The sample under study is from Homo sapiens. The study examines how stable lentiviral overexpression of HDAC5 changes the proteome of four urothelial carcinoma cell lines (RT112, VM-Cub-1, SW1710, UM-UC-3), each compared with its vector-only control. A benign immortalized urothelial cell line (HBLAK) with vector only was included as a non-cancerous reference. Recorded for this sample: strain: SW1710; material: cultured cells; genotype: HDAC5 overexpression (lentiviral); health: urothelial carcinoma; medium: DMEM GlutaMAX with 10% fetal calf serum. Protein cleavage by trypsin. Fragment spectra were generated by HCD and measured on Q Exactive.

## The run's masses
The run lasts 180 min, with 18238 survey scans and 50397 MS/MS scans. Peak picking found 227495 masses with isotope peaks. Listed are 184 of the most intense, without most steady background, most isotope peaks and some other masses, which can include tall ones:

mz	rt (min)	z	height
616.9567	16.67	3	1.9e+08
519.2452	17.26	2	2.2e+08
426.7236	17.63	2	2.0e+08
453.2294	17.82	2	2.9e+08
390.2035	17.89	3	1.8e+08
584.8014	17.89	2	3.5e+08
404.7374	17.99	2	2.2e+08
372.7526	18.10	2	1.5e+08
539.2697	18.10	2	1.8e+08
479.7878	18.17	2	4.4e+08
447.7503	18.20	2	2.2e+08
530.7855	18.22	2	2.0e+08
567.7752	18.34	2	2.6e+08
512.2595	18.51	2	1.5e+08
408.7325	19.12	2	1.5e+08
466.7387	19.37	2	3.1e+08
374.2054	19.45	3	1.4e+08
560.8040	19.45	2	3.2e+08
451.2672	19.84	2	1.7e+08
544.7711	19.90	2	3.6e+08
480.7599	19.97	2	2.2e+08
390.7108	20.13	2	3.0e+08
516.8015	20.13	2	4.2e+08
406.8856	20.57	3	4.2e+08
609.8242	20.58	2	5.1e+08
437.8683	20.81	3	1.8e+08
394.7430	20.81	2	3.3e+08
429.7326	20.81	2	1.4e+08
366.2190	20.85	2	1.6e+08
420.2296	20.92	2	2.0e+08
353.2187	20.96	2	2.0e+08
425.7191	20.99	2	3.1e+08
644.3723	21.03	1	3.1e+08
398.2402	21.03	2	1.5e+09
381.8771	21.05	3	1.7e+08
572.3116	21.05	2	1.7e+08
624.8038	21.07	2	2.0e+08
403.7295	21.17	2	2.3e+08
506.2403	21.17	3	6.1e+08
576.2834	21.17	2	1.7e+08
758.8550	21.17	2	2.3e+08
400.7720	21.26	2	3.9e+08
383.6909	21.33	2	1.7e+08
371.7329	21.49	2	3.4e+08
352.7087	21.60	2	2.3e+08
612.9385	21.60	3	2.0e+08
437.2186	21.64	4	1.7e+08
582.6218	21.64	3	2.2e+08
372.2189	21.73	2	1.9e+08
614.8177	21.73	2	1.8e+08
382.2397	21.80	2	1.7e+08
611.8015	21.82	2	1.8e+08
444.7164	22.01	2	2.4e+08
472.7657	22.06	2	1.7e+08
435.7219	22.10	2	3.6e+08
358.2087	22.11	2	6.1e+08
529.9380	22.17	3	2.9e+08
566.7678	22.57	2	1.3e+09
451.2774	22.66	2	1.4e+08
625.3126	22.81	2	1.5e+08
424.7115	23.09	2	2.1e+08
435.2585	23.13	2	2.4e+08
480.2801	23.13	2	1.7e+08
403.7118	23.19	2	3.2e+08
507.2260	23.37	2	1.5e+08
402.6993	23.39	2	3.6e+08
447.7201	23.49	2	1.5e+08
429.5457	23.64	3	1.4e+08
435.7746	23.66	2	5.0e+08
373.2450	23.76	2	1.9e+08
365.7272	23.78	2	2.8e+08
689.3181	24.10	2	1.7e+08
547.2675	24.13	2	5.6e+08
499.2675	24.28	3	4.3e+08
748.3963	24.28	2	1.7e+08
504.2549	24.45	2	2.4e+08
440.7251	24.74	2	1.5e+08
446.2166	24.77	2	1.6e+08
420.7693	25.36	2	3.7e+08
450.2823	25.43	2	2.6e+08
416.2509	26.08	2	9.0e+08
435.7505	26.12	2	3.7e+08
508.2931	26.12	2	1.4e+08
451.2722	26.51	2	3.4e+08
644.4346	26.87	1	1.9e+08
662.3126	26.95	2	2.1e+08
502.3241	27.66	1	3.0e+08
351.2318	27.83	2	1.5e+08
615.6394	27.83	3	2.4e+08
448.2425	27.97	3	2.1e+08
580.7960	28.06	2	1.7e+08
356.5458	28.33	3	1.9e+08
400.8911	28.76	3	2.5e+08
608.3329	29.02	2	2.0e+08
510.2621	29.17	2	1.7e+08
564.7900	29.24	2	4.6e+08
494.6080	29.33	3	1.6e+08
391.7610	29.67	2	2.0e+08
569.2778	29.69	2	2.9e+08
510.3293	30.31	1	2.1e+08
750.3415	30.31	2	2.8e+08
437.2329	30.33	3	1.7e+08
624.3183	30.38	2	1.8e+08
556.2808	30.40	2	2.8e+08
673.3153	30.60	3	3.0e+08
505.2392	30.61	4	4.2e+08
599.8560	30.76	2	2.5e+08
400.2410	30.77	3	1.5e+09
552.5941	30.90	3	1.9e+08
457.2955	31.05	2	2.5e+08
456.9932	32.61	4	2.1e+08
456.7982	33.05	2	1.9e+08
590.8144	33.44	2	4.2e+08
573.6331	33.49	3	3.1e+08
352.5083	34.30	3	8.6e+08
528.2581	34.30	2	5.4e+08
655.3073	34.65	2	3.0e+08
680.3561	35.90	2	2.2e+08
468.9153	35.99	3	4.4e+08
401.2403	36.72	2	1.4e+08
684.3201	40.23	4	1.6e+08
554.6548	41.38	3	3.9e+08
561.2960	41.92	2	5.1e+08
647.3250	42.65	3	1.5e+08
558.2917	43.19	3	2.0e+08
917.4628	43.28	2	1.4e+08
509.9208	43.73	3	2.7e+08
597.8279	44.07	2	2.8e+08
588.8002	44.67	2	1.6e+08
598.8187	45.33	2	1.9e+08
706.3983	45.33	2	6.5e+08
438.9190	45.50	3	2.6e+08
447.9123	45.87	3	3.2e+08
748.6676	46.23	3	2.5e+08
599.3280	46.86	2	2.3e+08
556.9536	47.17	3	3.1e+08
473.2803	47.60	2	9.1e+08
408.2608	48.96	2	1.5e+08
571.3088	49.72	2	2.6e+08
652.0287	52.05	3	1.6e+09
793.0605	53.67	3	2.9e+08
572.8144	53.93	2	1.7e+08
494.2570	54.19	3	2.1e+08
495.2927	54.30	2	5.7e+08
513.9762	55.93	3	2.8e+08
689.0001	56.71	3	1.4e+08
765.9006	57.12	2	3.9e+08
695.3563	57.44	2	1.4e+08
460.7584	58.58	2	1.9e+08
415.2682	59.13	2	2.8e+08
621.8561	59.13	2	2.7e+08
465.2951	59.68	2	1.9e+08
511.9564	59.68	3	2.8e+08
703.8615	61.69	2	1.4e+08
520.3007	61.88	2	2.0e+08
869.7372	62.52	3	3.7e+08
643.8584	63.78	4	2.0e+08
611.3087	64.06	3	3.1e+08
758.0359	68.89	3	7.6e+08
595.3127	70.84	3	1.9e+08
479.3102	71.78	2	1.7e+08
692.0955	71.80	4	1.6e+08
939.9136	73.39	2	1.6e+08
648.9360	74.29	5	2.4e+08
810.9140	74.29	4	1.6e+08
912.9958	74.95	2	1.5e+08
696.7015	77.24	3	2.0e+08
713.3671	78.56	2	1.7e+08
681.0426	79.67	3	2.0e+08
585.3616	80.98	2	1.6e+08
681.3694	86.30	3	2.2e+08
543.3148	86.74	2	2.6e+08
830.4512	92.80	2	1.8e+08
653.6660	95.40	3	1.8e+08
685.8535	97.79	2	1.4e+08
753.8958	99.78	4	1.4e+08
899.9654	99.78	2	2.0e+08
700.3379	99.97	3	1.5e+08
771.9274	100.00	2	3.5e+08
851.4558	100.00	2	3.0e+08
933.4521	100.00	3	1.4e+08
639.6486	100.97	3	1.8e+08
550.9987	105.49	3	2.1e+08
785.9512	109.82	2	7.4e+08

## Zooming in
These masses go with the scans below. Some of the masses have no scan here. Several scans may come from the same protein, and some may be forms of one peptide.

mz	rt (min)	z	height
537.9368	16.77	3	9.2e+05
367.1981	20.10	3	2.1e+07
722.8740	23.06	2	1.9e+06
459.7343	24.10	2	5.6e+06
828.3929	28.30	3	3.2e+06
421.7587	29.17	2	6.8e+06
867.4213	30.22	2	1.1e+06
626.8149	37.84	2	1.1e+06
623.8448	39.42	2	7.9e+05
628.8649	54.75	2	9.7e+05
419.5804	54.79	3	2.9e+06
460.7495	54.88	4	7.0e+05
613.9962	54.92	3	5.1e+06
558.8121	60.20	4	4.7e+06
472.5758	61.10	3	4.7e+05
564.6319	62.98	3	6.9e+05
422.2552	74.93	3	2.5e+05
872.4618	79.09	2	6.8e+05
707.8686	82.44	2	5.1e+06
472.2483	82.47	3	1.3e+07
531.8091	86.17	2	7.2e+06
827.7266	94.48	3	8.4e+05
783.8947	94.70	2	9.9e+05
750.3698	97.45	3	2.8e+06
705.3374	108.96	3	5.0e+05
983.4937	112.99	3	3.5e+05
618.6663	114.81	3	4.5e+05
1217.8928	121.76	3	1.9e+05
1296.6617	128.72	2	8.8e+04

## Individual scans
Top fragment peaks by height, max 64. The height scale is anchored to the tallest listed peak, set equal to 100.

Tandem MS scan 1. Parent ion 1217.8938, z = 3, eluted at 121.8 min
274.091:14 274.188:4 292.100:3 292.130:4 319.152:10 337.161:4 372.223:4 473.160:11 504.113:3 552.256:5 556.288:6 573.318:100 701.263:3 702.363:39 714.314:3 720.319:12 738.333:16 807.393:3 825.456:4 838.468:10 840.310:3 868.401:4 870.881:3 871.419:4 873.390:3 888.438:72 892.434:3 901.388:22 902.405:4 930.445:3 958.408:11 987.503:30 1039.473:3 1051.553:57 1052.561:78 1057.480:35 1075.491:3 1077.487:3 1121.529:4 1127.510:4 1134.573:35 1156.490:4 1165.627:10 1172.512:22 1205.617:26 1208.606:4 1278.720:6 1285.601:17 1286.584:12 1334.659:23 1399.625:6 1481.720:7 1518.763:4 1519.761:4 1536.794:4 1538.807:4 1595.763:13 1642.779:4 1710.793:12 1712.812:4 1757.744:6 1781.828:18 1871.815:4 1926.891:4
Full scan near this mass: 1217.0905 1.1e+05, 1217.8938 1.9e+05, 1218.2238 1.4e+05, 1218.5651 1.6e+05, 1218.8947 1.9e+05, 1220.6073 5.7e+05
ID: HAQGGTWYGVDINNEDIADNFEAFVWEPAMVR (prob. 0.99)
Protein: T-complex protein 1 subunit eta (CCT7, Q99832)
Identified fragments: 274.188 (y2) | 573.318 (y5) | 702.363 (y6) | 888.438 (y7) | 987.503 (y8) | 1134.573 (y9) | 1205.617 (y10) | 1334.659 (y11) | 1481.720 (y12) | 1595.763 (y13) | 1710.793 (y14) | 1781.828 (y15) | 337.161 (b3) | 552.256 (b6) | 738.333 (b7) | 901.388 (b8) | 958.408 (b9) | 1057.480 (b10) | 1172.512 (b11) | 1285.601 (b12) | 1399.625 (b13) | 1757.744 (b16) | 556.288 (y5-NH3) | 871.419 (y7-NH3) | 319.152 (b3-H2O) | 720.319 (b7-H2O) | 1039.473 (b10-H2O) | 473.160 (internal NNED)

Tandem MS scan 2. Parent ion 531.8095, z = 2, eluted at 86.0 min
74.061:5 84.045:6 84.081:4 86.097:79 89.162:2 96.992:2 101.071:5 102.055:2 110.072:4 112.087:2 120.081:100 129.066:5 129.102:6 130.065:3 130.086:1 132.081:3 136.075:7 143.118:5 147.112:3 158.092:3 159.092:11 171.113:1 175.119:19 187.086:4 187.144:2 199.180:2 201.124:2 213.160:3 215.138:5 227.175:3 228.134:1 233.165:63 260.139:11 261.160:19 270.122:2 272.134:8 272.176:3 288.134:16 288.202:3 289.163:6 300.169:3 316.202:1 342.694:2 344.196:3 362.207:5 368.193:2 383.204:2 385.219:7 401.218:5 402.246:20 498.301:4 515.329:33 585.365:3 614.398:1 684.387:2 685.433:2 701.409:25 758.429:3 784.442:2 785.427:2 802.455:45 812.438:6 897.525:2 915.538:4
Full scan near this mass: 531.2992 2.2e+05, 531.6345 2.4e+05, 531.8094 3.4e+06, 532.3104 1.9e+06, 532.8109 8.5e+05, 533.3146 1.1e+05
ID: FLTWILNR (prob. 0.99)
Protein: Asparagine--tRNA ligase, cytoplasmic (NARS1, O43776)
Identified fragments: 175.119 (y1) | 289.163 (y2) | 402.246 (y3) | 515.329 (y4) | 701.409 (y5) | 802.455 (y6) | 915.538 (y7) | 261.160 (b2) | 362.207 (b3) | 158.092 (y1-NH3) | 272.134 (y2-NH3) | 385.219 (y3-NH3) | 498.301 (y4-NH3) | 684.387 (y5-NH3) | 342.694 (y5-NH3(2+)) | 784.442 (y6-H2O) | 785.427 (y6-NH3) | 897.525 (y7-H2O) | 344.196 (b3-H2O) | 233.165 (a2) | 187.144 (internal LT-CO) | 199.180 (internal IL-CO) | 215.138 (internal LT) | 227.175 (internal IL) | 228.134 (internal LN) | 260.139 (internal TW-CO) | 270.122 (internal TW-H2O) | 272.176 (internal WI-CO) | 288.134 (internal TW) | 300.169 (internal WI) | 383.204 (internal LTW-H2O) | 401.218 (internal LTW) | 74.061 (immonium T) | 86.097 (immonium L/I) | 112.087 (immonium R-NH3) | 120.081 (immonium F) | 159.092 (immonium W)

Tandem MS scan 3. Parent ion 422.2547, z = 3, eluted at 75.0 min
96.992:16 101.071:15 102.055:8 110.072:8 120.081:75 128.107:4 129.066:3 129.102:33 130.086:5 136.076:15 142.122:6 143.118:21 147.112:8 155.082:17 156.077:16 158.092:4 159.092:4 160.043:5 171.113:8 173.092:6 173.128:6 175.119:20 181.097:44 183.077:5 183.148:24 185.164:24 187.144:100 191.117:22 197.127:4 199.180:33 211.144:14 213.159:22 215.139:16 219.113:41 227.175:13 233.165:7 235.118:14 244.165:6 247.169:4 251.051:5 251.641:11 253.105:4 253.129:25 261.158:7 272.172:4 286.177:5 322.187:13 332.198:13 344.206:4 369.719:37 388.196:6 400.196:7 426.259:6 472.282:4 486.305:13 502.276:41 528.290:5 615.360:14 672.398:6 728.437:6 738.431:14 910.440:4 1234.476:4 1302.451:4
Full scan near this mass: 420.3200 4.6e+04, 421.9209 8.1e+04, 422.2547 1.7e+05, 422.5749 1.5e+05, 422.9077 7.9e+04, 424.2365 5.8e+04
ID: IVMASLLSKFR (prob. 0.70); or ITAQRLAHLNK (prob. 0.10); or other (prob. 0.20)
Protein: Solute carrier family 12 member 1 (SLC12A1, Q13621), if the peptide is right
Identified fragments, assuming the first: 175.119 (y1) | 322.187 (y2) | 213.159 (b2) | 344.206 (b3) | 502.276 (b5) | 615.360 (b6) | 728.437 (b7) | 472.282 (b9(2+)) | 158.092 (y1-NH3) | 185.164 (a2) | 120.081 (immonium F)

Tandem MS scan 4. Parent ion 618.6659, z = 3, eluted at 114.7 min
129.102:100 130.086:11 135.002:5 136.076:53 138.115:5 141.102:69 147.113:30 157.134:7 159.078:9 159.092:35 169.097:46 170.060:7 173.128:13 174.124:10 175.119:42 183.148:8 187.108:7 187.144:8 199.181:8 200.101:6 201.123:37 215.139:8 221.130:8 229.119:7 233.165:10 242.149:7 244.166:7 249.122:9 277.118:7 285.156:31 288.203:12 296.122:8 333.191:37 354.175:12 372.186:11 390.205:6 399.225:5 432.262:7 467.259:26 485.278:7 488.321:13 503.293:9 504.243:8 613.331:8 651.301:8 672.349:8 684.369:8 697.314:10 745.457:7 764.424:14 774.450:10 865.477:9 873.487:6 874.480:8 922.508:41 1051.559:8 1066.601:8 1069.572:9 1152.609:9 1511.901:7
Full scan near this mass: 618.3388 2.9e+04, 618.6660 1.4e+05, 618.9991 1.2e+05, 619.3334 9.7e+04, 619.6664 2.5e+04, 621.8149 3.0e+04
ID: [Carbamidomethyl]-VQSLQATFGTFESILR (prob. 0.70); or other (prob. 0.30)
Protein: Cytoskeleton-associated protein 4 (CKAP4, Q07065), if the peptide is right
Identified fragments: 175.119 (y1) | 288.203 (y2) | 488.321 (y4) | 764.424 (y6) | 865.477 (y7) | 922.508 (y8) | 1069.572 (y9) | 285.156 (b2) | 372.186 (b3) | 485.278 (b4) | 613.331 (b5) | 684.369 (b6) | 1051.559 (y9-H2O) | 1152.609 (y10-H2O) | 354.175 (b3-H2O) | 467.259 (b4-H2O) | 129.102 (a1)

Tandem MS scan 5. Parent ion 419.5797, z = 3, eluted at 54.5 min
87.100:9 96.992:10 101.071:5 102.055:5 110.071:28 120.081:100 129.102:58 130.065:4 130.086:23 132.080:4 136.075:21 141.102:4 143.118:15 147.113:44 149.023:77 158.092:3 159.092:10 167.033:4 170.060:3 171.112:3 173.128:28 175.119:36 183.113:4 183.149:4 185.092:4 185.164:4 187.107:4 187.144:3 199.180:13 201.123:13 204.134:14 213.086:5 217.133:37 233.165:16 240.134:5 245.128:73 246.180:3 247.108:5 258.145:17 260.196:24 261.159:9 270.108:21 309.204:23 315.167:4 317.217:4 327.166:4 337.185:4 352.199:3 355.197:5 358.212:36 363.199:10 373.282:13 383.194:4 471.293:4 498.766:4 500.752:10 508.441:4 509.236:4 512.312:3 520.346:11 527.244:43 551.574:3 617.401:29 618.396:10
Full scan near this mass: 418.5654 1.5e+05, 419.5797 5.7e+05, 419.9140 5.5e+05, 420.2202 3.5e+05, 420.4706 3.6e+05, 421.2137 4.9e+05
ID: KEPDGIPFILK (prob. 0.99)
Protein: Rho GTPase-activating protein 29 (ARHGAP29, Q52LW3)
Identified fragments: 147.113 (y1) | 260.196 (y2) | 373.282 (y3) | 187.144 (y3(2+)) | 520.346 (y4) | 617.401 (y5) | 309.204 (y5(2+)) | 258.145 (b2) | 355.197 (b3) | 527.244 (b5) | 129.102 (y1-H2O) | 130.086 (y1-NH3) | 240.134 (b2-H2O) | 337.185 (b3-H2O) | 509.236 (b5-H2O) | 270.108 (internal PDG) | 358.212 (internal IPF) | 383.194 (internal PDGI) | 471.293 (internal IPFI) | 102.055 (immonium E) | 120.081 (immonium F)

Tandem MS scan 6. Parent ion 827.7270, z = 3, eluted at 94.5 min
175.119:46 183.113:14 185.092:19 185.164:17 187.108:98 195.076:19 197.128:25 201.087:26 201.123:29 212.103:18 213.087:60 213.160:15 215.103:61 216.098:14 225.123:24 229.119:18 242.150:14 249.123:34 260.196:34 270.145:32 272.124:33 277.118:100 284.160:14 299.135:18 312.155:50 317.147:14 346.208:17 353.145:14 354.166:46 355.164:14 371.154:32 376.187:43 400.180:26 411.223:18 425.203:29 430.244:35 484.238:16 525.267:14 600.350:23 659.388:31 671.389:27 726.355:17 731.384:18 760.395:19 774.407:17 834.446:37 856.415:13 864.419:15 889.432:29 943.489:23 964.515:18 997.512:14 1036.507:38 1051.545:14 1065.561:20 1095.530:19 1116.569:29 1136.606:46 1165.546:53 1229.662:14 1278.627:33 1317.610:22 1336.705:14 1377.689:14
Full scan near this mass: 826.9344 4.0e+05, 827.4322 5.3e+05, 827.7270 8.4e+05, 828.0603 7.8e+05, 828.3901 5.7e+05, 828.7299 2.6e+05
ID: AAEVWMDEYKNFYYAAVPSAR (prob. 0.90)
Protein: Polypeptide N-acetylgalactosaminyltransferase 2 (GALNT2, Q10471)
Identified fragments: 175.119 (y1) | 430.244 (y4) | 600.350 (y6) | 671.389 (y7) | 834.446 (y8) | 997.512 (y9) | 272.124 (b3)

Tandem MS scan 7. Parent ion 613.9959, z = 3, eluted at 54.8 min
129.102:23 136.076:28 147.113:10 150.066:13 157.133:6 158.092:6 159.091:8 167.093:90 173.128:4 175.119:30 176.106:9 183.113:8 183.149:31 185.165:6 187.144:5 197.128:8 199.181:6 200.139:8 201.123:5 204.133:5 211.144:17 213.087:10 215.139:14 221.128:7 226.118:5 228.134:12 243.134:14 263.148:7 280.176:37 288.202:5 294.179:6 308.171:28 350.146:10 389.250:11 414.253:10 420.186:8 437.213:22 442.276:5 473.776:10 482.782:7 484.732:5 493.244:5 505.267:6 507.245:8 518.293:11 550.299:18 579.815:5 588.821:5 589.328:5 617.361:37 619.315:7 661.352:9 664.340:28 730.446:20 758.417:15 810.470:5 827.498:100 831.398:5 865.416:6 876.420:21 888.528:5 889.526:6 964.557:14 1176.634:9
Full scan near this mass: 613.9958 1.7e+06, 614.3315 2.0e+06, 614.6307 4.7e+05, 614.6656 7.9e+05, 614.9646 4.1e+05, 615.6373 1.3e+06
ID: KVANHNNSERSMALLR (prob. 0.90)
Protein: Sphingosine 1-phosphate receptor 3 (S1PR3, Q99500)
Identified fragments: 175.119 (y1) | 288.202 (y2) | 1176.634 (y10) | 588.821 (y10(2+)) | 550.299 (b5) | 664.340 (b6) | 865.416 (b8) | 619.315 (b11(2+)) | 158.092 (y1-NH3) | 579.815 (y10-H2O(2+)) | 211.144 (b2-NH3) | 589.328 (y10(2+) iso1)

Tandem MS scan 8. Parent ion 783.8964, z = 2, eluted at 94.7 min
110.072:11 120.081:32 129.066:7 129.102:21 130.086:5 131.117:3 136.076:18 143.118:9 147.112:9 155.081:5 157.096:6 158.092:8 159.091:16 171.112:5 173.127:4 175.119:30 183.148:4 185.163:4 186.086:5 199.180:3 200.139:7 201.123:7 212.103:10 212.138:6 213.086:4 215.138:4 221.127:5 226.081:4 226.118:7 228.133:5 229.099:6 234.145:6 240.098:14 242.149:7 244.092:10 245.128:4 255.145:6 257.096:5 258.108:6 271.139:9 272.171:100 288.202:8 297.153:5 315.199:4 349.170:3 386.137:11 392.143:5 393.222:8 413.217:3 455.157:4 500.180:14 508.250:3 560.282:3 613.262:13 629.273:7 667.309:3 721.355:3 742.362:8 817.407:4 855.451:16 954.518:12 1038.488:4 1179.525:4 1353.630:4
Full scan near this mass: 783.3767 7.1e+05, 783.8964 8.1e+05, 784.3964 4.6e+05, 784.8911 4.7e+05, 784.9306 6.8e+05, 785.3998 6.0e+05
ID: C[Pyro-carbamidomethyl]LENLVIIC[Carbamidomethyl]GHQK (prob. 0.75); or other (prob. 0.25)
Protein: Rho GTPase-activating protein 29 (ARHGAP29, Q52LW3), if the peptide is right
Identified fragments: 147.112 (y1) | 629.273 (y5) | 742.362 (y6) | 855.451 (y7) | 954.518 (y8) | 257.096 (b2) | 386.137 (b3) | 500.180 (b4) | 613.262 (b5) | 129.102 (y1-H2O) | 130.086 (y1-NH3) | 229.099 (a2) | 110.072 (immonium H)

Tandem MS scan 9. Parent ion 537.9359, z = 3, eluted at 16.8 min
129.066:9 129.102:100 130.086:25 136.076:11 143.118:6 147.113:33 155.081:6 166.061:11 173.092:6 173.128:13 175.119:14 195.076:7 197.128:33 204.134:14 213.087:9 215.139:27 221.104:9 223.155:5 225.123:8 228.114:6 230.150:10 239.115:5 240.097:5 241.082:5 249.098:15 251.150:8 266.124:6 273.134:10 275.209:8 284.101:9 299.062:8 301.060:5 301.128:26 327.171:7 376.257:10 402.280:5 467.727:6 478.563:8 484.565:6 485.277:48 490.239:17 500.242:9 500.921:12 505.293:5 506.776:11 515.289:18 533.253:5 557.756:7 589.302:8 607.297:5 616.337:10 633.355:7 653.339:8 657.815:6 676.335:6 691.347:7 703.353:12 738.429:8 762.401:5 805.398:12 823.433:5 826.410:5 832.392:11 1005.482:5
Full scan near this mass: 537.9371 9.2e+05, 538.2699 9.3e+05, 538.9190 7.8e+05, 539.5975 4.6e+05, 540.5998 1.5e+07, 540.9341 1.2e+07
ID: EIQHVNEEQETKK (prob. 0.99)
Protein: Rho GTPase-activating protein 29 (ARHGAP29, Q52LW3)
Identified fragments: 147.113 (y1) | 275.209 (y2) | 376.257 (y3) | 505.293 (y4) | 633.355 (y5) | 762.401 (y6) | 1005.482 (y8) | 129.102 (y1-H2O) | 130.086 (y1-NH3) | 616.337 (y5-NH3) | 676.335 (y11-H2O(2+)) | 225.123 (b2-H2O) | 490.239 (b4-H2O) | 589.302 (b5-H2O) | 703.353 (b6-H2O) | 832.392 (b7-H2O) | 215.139 (a2)

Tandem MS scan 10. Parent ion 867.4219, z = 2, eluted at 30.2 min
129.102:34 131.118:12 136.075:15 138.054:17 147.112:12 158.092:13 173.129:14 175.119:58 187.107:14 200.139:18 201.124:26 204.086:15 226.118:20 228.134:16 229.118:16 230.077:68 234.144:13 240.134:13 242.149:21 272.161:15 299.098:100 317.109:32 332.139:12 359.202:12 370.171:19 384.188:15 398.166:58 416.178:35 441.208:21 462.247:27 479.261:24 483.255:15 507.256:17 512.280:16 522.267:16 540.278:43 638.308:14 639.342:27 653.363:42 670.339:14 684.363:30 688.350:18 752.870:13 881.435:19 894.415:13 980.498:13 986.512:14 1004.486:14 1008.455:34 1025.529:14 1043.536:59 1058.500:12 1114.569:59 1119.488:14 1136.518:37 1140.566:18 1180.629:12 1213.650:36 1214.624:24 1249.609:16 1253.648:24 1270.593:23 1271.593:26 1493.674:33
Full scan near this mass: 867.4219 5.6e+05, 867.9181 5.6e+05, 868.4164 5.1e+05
ID: NDSVVAGGGAIEM[Carbamidomethyl]ELSK (prob. 0.35); or other (prob. 0.65)
Protein: T-complex protein 1 subunit eta (CCT7, Q99832), if the peptide is right
Identified fragments: 147.112 (y1) | 234.144 (y2) | 230.077 (b2) | 317.109 (b3) | 416.178 (b4) | 129.102 (y1-H2O) | 299.098 (b3-H2O) | 398.166 (b4-H2O) | 228.134 (internal VAG) | 242.149 (internal GAI)

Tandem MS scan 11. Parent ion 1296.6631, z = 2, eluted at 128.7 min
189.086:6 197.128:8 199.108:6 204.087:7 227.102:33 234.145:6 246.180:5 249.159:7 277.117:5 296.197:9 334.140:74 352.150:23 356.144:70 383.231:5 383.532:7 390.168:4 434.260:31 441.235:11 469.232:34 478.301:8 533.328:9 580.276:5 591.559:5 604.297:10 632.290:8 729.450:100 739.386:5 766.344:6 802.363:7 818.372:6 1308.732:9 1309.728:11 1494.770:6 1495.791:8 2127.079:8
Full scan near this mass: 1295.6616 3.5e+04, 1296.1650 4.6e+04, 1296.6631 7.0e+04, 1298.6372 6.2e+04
ID: TSYIPEEIYWGFEFVPVVSLSK at M+2 (prob. 0.90)
Protein: ATP-sensitive inward rectifier potassium channel 15 (KCNJ15, Q99712)
Identified fragments: 234.145 (y2) | 434.260 (y4) | 533.328 (y5) | 729.450 (y7) | 1308.732 (y12) | 189.086 (b2) | 352.150 (b3) | 739.386 (y13-NH3(2+)) | 334.140 (b3-H2O) | 802.363 (b7-H2O) | 197.128 (internal VP) | 199.108 (internal PE-CO) | 227.102 (internal PE) | 277.117 (internal FE) | 296.197 (internal VPV) | 356.144 (internal PEE) | 383.231 (internal PVVS) | 469.232 (internal IPEE) | 632.290 (internal PEEIY) | 818.372 (internal PEEIYW) | 1309.728 (y12 iso1)

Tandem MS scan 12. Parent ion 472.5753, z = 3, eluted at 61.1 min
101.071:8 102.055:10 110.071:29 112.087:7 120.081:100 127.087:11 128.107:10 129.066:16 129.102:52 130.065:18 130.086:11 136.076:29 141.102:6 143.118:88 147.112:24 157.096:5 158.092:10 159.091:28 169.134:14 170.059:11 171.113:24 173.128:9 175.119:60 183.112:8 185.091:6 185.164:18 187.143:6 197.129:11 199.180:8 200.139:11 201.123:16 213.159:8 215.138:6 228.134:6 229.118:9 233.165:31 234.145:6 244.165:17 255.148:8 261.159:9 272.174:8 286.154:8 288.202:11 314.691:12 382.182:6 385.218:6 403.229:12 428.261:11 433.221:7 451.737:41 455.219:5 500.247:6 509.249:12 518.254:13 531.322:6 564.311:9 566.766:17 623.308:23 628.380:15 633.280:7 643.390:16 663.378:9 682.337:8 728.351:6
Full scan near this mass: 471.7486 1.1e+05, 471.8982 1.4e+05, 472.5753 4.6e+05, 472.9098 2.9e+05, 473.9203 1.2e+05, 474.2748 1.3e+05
ID: GLLDDLRN[Deamidated]DLDR (prob. 0.99)
Protein: Cytoskeleton-associated protein 4 (CKAP4, Q07065)
Identified fragments: 175.119 (y1) | 403.229 (y3) | 518.254 (y4) | 633.280 (y5) | 451.737 (y7(2+)) | 509.249 (y8(2+)) | 566.766 (y9(2+)) | 623.308 (y10(2+)) | 171.113 (b2) | 158.092 (y1-NH3) | 385.218 (y3-H2O) | 500.247 (y4-H2O) | 143.118 (a2) | 112.087 (immonium R-NH3)

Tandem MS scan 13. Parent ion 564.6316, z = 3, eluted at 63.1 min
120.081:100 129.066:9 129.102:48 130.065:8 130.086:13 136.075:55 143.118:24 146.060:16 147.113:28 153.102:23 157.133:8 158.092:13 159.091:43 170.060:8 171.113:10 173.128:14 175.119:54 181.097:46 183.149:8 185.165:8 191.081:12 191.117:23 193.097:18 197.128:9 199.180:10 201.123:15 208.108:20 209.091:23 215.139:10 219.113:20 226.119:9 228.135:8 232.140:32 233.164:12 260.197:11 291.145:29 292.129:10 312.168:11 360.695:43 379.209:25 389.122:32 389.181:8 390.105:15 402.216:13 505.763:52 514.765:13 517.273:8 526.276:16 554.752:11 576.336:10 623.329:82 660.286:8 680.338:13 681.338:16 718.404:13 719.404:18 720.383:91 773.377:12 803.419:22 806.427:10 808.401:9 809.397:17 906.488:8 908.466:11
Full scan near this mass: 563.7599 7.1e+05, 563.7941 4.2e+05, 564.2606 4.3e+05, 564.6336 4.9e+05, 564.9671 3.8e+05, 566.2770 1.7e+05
ID: KNWC[Carbamidomethyl]ALITETAGSLK (prob. 0.90)
Protein: Rho guanine nucleotide exchange factor 1 (ARHGEF1, Q92888)
Identified fragments: 147.113 (y1) | 260.197 (y2) | 576.336 (y6) | 806.427 (y8) | 660.286 (b5) | 773.377 (b6) | 129.102 (y1-H2O) | 130.086 (y1-NH3) | 623.329 (y12-H2O(2+)) | 226.119 (b2-NH3) | 159.091 (immonium W)

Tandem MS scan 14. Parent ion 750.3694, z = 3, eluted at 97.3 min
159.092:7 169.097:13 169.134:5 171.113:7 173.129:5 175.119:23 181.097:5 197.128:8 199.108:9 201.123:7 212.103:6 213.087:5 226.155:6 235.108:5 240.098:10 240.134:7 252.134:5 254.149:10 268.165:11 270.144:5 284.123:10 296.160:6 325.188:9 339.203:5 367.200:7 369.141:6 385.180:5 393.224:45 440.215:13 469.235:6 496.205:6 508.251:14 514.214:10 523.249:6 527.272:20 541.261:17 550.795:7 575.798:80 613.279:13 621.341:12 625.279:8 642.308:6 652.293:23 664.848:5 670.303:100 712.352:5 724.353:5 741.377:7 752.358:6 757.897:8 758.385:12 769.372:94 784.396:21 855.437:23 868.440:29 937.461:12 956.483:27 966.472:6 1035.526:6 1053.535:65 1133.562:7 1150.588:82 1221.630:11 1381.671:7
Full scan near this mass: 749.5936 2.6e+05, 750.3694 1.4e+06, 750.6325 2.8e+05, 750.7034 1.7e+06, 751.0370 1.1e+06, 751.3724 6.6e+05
ID: no reliable match

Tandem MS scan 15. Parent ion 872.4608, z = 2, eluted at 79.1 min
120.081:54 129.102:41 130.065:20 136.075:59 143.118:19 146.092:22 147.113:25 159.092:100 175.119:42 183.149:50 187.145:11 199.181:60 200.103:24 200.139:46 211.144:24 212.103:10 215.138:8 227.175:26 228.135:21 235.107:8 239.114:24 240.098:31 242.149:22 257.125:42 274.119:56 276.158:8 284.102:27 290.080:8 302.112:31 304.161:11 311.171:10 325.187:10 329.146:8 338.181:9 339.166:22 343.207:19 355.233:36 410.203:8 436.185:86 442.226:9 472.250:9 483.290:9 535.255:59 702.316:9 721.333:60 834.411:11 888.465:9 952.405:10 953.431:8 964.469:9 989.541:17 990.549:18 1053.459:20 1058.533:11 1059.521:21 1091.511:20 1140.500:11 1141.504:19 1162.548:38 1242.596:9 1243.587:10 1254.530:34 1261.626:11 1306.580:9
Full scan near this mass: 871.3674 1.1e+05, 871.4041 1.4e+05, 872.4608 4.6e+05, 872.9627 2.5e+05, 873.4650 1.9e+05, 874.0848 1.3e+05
ID: LIQQVAQEIWVC[Carbamidomethyl]EK (prob. 0.99)
Protein: ATP-binding cassette sub-family F member 2 (ABCF2, Q9UG63)
Identified fragments: 147.113 (y1) | 276.158 (y2) | 436.185 (y3) | 535.255 (y4) | 721.333 (y5) | 834.411 (y6) | 1091.511 (y8) | 1162.548 (y9) | 1261.626 (y10) | 227.175 (b2) | 355.233 (b3) | 483.290 (b4) | 129.102 (y1-H2O) | 199.181 (a2) | 329.146 (internal AQE) | 442.226 (internal AQEI) | 159.092 (immonium W)
Likely interfering peptide: DWWNSTSYSNYYR [z=2] - 175.119 (y1) | 302.112 (b2) | 338.181 (y2) | 702.316 (y5) | 1053.459 (y8) | 1140.500 (y9) | 1254.530 (y10)

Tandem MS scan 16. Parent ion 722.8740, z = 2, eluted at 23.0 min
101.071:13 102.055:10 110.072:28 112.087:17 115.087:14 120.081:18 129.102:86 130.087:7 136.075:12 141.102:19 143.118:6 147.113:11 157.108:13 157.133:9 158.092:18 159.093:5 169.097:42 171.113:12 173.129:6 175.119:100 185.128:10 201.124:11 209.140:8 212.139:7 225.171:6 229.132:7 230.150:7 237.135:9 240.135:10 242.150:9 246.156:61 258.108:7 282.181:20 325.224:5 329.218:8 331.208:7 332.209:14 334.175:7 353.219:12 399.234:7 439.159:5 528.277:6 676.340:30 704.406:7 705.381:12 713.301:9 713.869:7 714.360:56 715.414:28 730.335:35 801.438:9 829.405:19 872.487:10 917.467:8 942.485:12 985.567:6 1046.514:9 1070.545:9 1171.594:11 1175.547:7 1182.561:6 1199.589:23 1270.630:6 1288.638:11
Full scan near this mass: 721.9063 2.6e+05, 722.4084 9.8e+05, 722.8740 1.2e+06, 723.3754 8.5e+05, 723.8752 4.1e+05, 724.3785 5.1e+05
ID: RLEESDVLQEAR (prob. 0.99)
Protein: Mitochondrial import inner membrane translocase subunit TIM44 (TIMM44, O43615)
Identified fragments: 175.119 (y1) | 246.156 (y2) | 715.414 (y6) | 917.467 (y8) | 1046.514 (y9) | 1175.547 (y10) | 1288.638 (y11) | 399.234 (b3) | 528.277 (b4) | 730.335 (b6) | 829.405 (b7) | 942.485 (b8) | 1070.545 (b9) | 1199.589 (b10) | 1270.630 (b11) | 157.108 (y1-H2O) | 158.092 (y1-NH3) | 229.132 (y2-NH3) | 1182.561 (b10-NH3) | 1171.594 (a10) | 713.869 (precursor-H2O(2+)) | 714.360 (precursor-NH3(2+)) | 242.150 (internal LQ) | 258.108 (internal QE) | 101.071 (immonium Q) | 102.055 (immonium E) | 112.087 (immonium R-NH3)

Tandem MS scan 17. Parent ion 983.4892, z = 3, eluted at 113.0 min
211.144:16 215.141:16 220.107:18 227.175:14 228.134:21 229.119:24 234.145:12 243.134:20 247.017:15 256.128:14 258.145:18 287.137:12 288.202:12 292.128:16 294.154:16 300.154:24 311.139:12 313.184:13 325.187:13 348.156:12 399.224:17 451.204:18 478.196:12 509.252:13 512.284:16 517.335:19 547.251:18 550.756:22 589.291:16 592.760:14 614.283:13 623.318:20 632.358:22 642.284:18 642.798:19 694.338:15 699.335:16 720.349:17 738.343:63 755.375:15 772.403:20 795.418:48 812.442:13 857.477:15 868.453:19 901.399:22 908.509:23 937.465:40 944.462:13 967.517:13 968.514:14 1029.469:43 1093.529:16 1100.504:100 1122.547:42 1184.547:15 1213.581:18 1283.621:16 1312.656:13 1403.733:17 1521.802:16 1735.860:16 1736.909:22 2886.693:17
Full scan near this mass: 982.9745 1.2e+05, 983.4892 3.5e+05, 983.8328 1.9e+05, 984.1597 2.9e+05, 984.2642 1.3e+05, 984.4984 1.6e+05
ID: VH[Carbamidomethyl]TVEDYQAIVDAEWNILYDKLEK (prob. 0.40); or [Carbamidomethyl]-VHTVEDYQAIVDAEWNILYDKLEK (prob. 0.30); or other (prob. 0.30)
Protein: T-complex protein 1 subunit eta (CCT7, Q99832), if the peptide is right
Identified fragments, assuming the first: 517.335 (y4) | 632.358 (y5) | 795.418 (y6) | 908.509 (y7) | 1521.802 (y12) | 1735.860 (y14) | 868.453 (y14(2+)) | 294.154 (b2) | 623.318 (b5) | 738.343 (b6) | 901.399 (b7) | 451.204 (b7(2+)) | 1029.469 (b8) | 1100.504 (b9) | 550.756 (b9(2+)) | 1213.581 (b10) | 1312.656 (b11) | 258.145 (y2-H2O) | 399.224 (internal AIVD) | 478.196 (internal DYQA)

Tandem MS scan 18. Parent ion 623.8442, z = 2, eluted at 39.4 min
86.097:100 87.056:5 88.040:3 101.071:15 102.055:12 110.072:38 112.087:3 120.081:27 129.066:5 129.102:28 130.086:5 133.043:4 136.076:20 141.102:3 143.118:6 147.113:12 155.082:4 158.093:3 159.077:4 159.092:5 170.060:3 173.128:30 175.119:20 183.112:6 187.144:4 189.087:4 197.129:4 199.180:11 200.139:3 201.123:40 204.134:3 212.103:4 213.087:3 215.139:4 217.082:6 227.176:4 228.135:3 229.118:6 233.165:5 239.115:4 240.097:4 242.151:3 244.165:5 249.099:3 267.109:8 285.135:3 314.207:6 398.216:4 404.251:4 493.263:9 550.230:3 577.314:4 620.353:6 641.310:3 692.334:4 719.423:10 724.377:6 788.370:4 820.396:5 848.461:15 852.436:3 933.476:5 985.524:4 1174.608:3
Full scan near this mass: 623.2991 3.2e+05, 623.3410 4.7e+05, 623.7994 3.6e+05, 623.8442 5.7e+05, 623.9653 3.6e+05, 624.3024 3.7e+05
ID: SLLIQC[Carbamidomethyl]QLSGK (prob. 0.99)
Protein: ATP-sensitive inward rectifier potassium channel 15 (KCNJ15, Q99712)
Identified fragments: 147.113 (y1) | 204.134 (y2) | 404.251 (y4) | 692.334 (y6) | 820.396 (y7) | 933.476 (y8) | 201.123 (b2) | 314.207 (b3) | 129.102 (y1-H2O) | 130.086 (y1-NH3) | 183.112 (b2-H2O) | 173.128 (a2) | 86.097 (immonium L/I) | 101.071 (immonium Q) | 133.043 (immonium C(cam))

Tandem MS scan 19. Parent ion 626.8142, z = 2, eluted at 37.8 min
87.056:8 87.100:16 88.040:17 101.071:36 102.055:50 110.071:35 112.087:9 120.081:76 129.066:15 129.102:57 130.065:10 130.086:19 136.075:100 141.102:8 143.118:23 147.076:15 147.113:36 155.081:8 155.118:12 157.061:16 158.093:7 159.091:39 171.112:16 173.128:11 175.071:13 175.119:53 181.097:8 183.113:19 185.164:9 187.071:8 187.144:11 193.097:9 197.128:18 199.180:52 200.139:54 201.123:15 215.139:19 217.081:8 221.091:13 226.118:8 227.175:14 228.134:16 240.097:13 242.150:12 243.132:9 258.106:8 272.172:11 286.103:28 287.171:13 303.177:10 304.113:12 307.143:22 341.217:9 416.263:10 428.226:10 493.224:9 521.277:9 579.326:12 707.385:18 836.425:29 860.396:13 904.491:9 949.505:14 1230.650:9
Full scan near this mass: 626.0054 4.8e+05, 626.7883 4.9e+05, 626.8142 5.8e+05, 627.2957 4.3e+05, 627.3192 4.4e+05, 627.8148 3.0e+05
ID: SSELEQYLQR (prob. 0.99)
Protein: Switch-associated protein 70 (SWAP70, Q9UH65)
Identified fragments: 175.119 (y1) | 303.177 (y2) | 416.263 (y3) | 579.326 (y4) | 707.385 (y5) | 836.425 (y6) | 949.505 (y7) | 175.071 (b2) | 304.113 (b3) | 158.093 (y1-NH3) | 157.061 (b2-H2O) | 286.103 (b3-H2O) | 147.076 (a2) | 101.071 (immonium Q) | 102.055 (immonium E) | 112.087 (immonium R-NH3) | 136.075 (immonium Y)

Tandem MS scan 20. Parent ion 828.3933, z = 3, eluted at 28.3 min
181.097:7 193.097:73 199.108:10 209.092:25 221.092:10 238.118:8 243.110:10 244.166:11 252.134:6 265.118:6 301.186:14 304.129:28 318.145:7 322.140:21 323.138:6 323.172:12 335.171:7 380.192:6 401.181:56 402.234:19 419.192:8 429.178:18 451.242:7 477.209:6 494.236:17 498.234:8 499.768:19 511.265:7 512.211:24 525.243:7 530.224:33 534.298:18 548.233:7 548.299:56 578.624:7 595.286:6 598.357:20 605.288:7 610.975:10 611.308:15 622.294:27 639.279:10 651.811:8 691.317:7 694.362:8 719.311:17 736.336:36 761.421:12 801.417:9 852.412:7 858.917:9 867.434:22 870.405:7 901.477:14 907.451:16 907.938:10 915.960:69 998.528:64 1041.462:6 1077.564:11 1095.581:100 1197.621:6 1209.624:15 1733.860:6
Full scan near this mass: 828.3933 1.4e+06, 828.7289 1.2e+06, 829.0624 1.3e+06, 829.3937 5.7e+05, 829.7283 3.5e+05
ID: unidentified

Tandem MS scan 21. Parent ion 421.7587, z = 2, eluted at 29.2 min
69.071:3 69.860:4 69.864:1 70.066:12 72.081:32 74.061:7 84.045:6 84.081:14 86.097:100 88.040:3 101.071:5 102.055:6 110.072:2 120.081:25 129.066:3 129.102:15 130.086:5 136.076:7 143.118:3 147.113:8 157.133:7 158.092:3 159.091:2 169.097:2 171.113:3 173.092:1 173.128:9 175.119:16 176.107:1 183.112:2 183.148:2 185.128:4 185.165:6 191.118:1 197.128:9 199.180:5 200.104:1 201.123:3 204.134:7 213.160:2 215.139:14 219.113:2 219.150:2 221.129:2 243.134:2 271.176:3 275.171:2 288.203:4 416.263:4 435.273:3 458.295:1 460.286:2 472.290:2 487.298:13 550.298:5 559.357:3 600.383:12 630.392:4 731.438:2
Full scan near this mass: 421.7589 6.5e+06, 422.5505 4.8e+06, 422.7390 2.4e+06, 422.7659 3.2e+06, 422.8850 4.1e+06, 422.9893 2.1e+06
ID: EILAQLR (prob. 0.99)
Protein: Rho GTPase-activating protein 29 (ARHGAP29, Q52LW3)
Identified fragments: 175.119 (y1) | 288.203 (y2) | 416.263 (y3) | 487.298 (y4) | 600.383 (y5) | 243.134 (b2) | 158.092 (y1-NH3) | 271.176 (y2-NH3) | 102.055 (a1) | 215.139 (a2) | 157.133 (internal LA-CO) | 185.128 (internal LA) | 200.104 (internal AQ) | 84.045 (immonium E-H2O) | 86.097 (immonium L/I) | 101.071 (immonium Q)

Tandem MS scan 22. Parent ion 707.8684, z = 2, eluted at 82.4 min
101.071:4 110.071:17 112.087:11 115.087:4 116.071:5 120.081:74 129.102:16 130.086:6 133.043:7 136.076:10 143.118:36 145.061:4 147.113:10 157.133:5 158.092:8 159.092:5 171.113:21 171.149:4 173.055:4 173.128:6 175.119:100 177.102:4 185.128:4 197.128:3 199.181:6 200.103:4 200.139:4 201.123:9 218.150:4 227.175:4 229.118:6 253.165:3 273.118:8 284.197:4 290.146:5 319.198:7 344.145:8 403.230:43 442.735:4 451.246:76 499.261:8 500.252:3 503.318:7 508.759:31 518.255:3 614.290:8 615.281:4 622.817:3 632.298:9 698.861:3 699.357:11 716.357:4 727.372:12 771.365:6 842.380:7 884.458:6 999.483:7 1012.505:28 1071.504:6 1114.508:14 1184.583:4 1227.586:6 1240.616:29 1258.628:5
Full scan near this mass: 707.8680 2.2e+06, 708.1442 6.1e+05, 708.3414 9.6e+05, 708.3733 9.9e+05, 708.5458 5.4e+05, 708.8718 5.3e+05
Relative to scan 12, the neutral mass is about 0.98 Da lighter. Shared peaks include scan 12's b2, y1, y3 and y4. Moved by the same mass, divided by the ion's charge: scan 12's y5 to 632.298, y7(2+) to 451.246, y8(2+) to 508.759, y10(2+) to 622.817.
ID: GLLDDLRNDLDR (prob. 0.99)
Protein: Cytoskeleton-associated protein 4 (CKAP4, Q07065)
Identified fragments: 175.119 (y1) | 290.146 (y2) | 403.230 (y3) | 518.255 (y4) | 632.298 (y5) | 451.246 (y7(2+)) | 508.759 (y8(2+)) | 622.817 (y10(2+)) | 171.113 (b2) | 284.197 (b3) | 1012.505 (b9) | 1240.616 (b11) | 158.092 (y1-NH3) | 273.118 (y2-NH3) | 614.290 (y5-H2O) | 884.458 (y7-NH3) | 442.735 (y7-NH3(2+)) | 999.483 (y8-NH3) | 1114.508 (y9-NH3) | 1227.586 (y10-NH3) | 143.118 (a2) | 698.861 (precursor-H2O(2+)) | 699.357 (precursor-NH3(2+)) | 199.181 (internal LL-CO) | 201.123 (internal LD-CO) | 227.175 (internal LL) | 229.118 (internal LD) | 344.145 (internal LDD) | 499.261 (internal DLRN) | 112.087 (immonium R-NH3)

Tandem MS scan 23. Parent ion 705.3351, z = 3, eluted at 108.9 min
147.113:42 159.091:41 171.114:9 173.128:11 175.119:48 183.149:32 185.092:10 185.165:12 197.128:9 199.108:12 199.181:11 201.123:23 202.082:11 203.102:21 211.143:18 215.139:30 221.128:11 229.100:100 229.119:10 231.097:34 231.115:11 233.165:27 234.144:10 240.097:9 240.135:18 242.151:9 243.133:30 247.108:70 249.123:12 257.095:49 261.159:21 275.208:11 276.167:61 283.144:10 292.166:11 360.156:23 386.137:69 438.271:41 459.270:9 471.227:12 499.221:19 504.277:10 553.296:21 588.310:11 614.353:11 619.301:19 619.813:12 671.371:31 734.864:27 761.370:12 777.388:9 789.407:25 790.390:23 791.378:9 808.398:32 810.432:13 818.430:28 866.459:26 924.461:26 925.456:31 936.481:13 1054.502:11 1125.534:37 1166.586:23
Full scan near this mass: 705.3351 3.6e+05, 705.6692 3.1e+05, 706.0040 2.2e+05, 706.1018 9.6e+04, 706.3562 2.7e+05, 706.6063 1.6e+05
ID: DGPC[Carbamidomethyl]IYNNLEFGIDLDTR at M+2 (prob. 0.80); or other (prob. 0.20)
Protein: ATP-binding cassette sub-family F member 2 (ABCF2, Q9UG63), if the peptide is right
Identified fragments: 175.119 (y1) | 276.167 (y2) | 504.277 (y4) | 619.301 (y5) | 789.407 (y7) | 936.481 (y8)

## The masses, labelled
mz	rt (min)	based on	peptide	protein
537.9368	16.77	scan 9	EIQHVNEEQETKK	ARHGAP29
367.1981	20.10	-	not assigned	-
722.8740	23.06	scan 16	RLEESDVLQEAR	TIMM44
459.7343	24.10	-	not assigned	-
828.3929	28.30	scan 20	not assigned	-
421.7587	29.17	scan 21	EILAQLR	ARHGAP29
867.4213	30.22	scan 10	NDSVVAGGGAIEM[Carbamidomethyl]ELSK (only a guess)	CCT7, if the peptide is right
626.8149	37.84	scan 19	SSELEQYLQR	SWAP70
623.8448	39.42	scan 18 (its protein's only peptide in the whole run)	SLLIQC[Carbamidomethyl]QLSGK	KCNJ15 (rests on one peptide)
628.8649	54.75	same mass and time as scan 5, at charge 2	KEPDGIPFILK	ARHGAP29
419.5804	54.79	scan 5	KEPDGIPFILK	ARHGAP29
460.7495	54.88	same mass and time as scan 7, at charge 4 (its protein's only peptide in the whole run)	KVANHNNSERSMALLR	S1PR3 (rests on one peptide)
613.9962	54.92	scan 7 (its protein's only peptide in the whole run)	KVANHNNSERSMALLR	S1PR3 (rests on one peptide)
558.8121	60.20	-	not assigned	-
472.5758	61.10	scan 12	GLLDDLRN[Deamidated]DLDR	CKAP4
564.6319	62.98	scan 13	KNWC[Carbamidomethyl]ALITETAGSLK	ARHGEF1
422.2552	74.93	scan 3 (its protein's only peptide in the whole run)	IVMASLLSKFR (uncertain)	SLC12A1, if the peptide is right (rests on one peptide)
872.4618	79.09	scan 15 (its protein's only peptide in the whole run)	LIQQVAQEIWVC[Carbamidomethyl]EK	ABCF2 (rests on one peptide)
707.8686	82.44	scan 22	GLLDDLRNDLDR	CKAP4
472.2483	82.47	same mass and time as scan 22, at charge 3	GLLDDLRNDLDR	CKAP4
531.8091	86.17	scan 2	FLTWILNR	NARS1
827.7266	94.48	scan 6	AAEVWMDEYKNFYYAAVPSAR	GALNT2
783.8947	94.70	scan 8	C[Pyro-carbamidomethyl]LENLVIIC[Carbamidomethyl]GHQK (uncertain)	ARHGAP29, if the peptide is right
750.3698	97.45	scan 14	not assigned	-
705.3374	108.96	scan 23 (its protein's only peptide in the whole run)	DGPC[Carbamidomethyl]IYNNLEFGIDLDTR at M+2 (uncertain)	ABCF2, if the peptide is right (rests on one peptide)
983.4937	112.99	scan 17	VH[Carbamidomethyl]TVEDYQAIVDAEWNILYDKLEK (only a guess)	CCT7, if the peptide is right
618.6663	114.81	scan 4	[Carbamidomethyl]-VQSLQATFGTFESILR (uncertain)	CKAP4, if the peptide is right
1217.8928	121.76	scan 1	HAQGGTWYGVDINNEDIADNFEAFVWEPAMVR	CCT7
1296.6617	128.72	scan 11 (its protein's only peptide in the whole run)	TSYIPEEIYWGFEFVPVVSLSK at M+2	KCNJ15 (rests on one peptide)

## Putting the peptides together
- Scans 5, 9 and 21: 3 peptides of Rho GTPase-activating protein 29 (ARHGAP29, Q52LW3). These scans cover residues 409-415, 679-689 and 769-781 of its 1261 residues. Scan 8 may belong here too.
- Scans 11 and 18: 2 peptides of ATP-sensitive inward rectifier potassium channel 15 (KCNJ15, Q99712). These scans cover residues 205-215 and 298-319 of its 375 residues.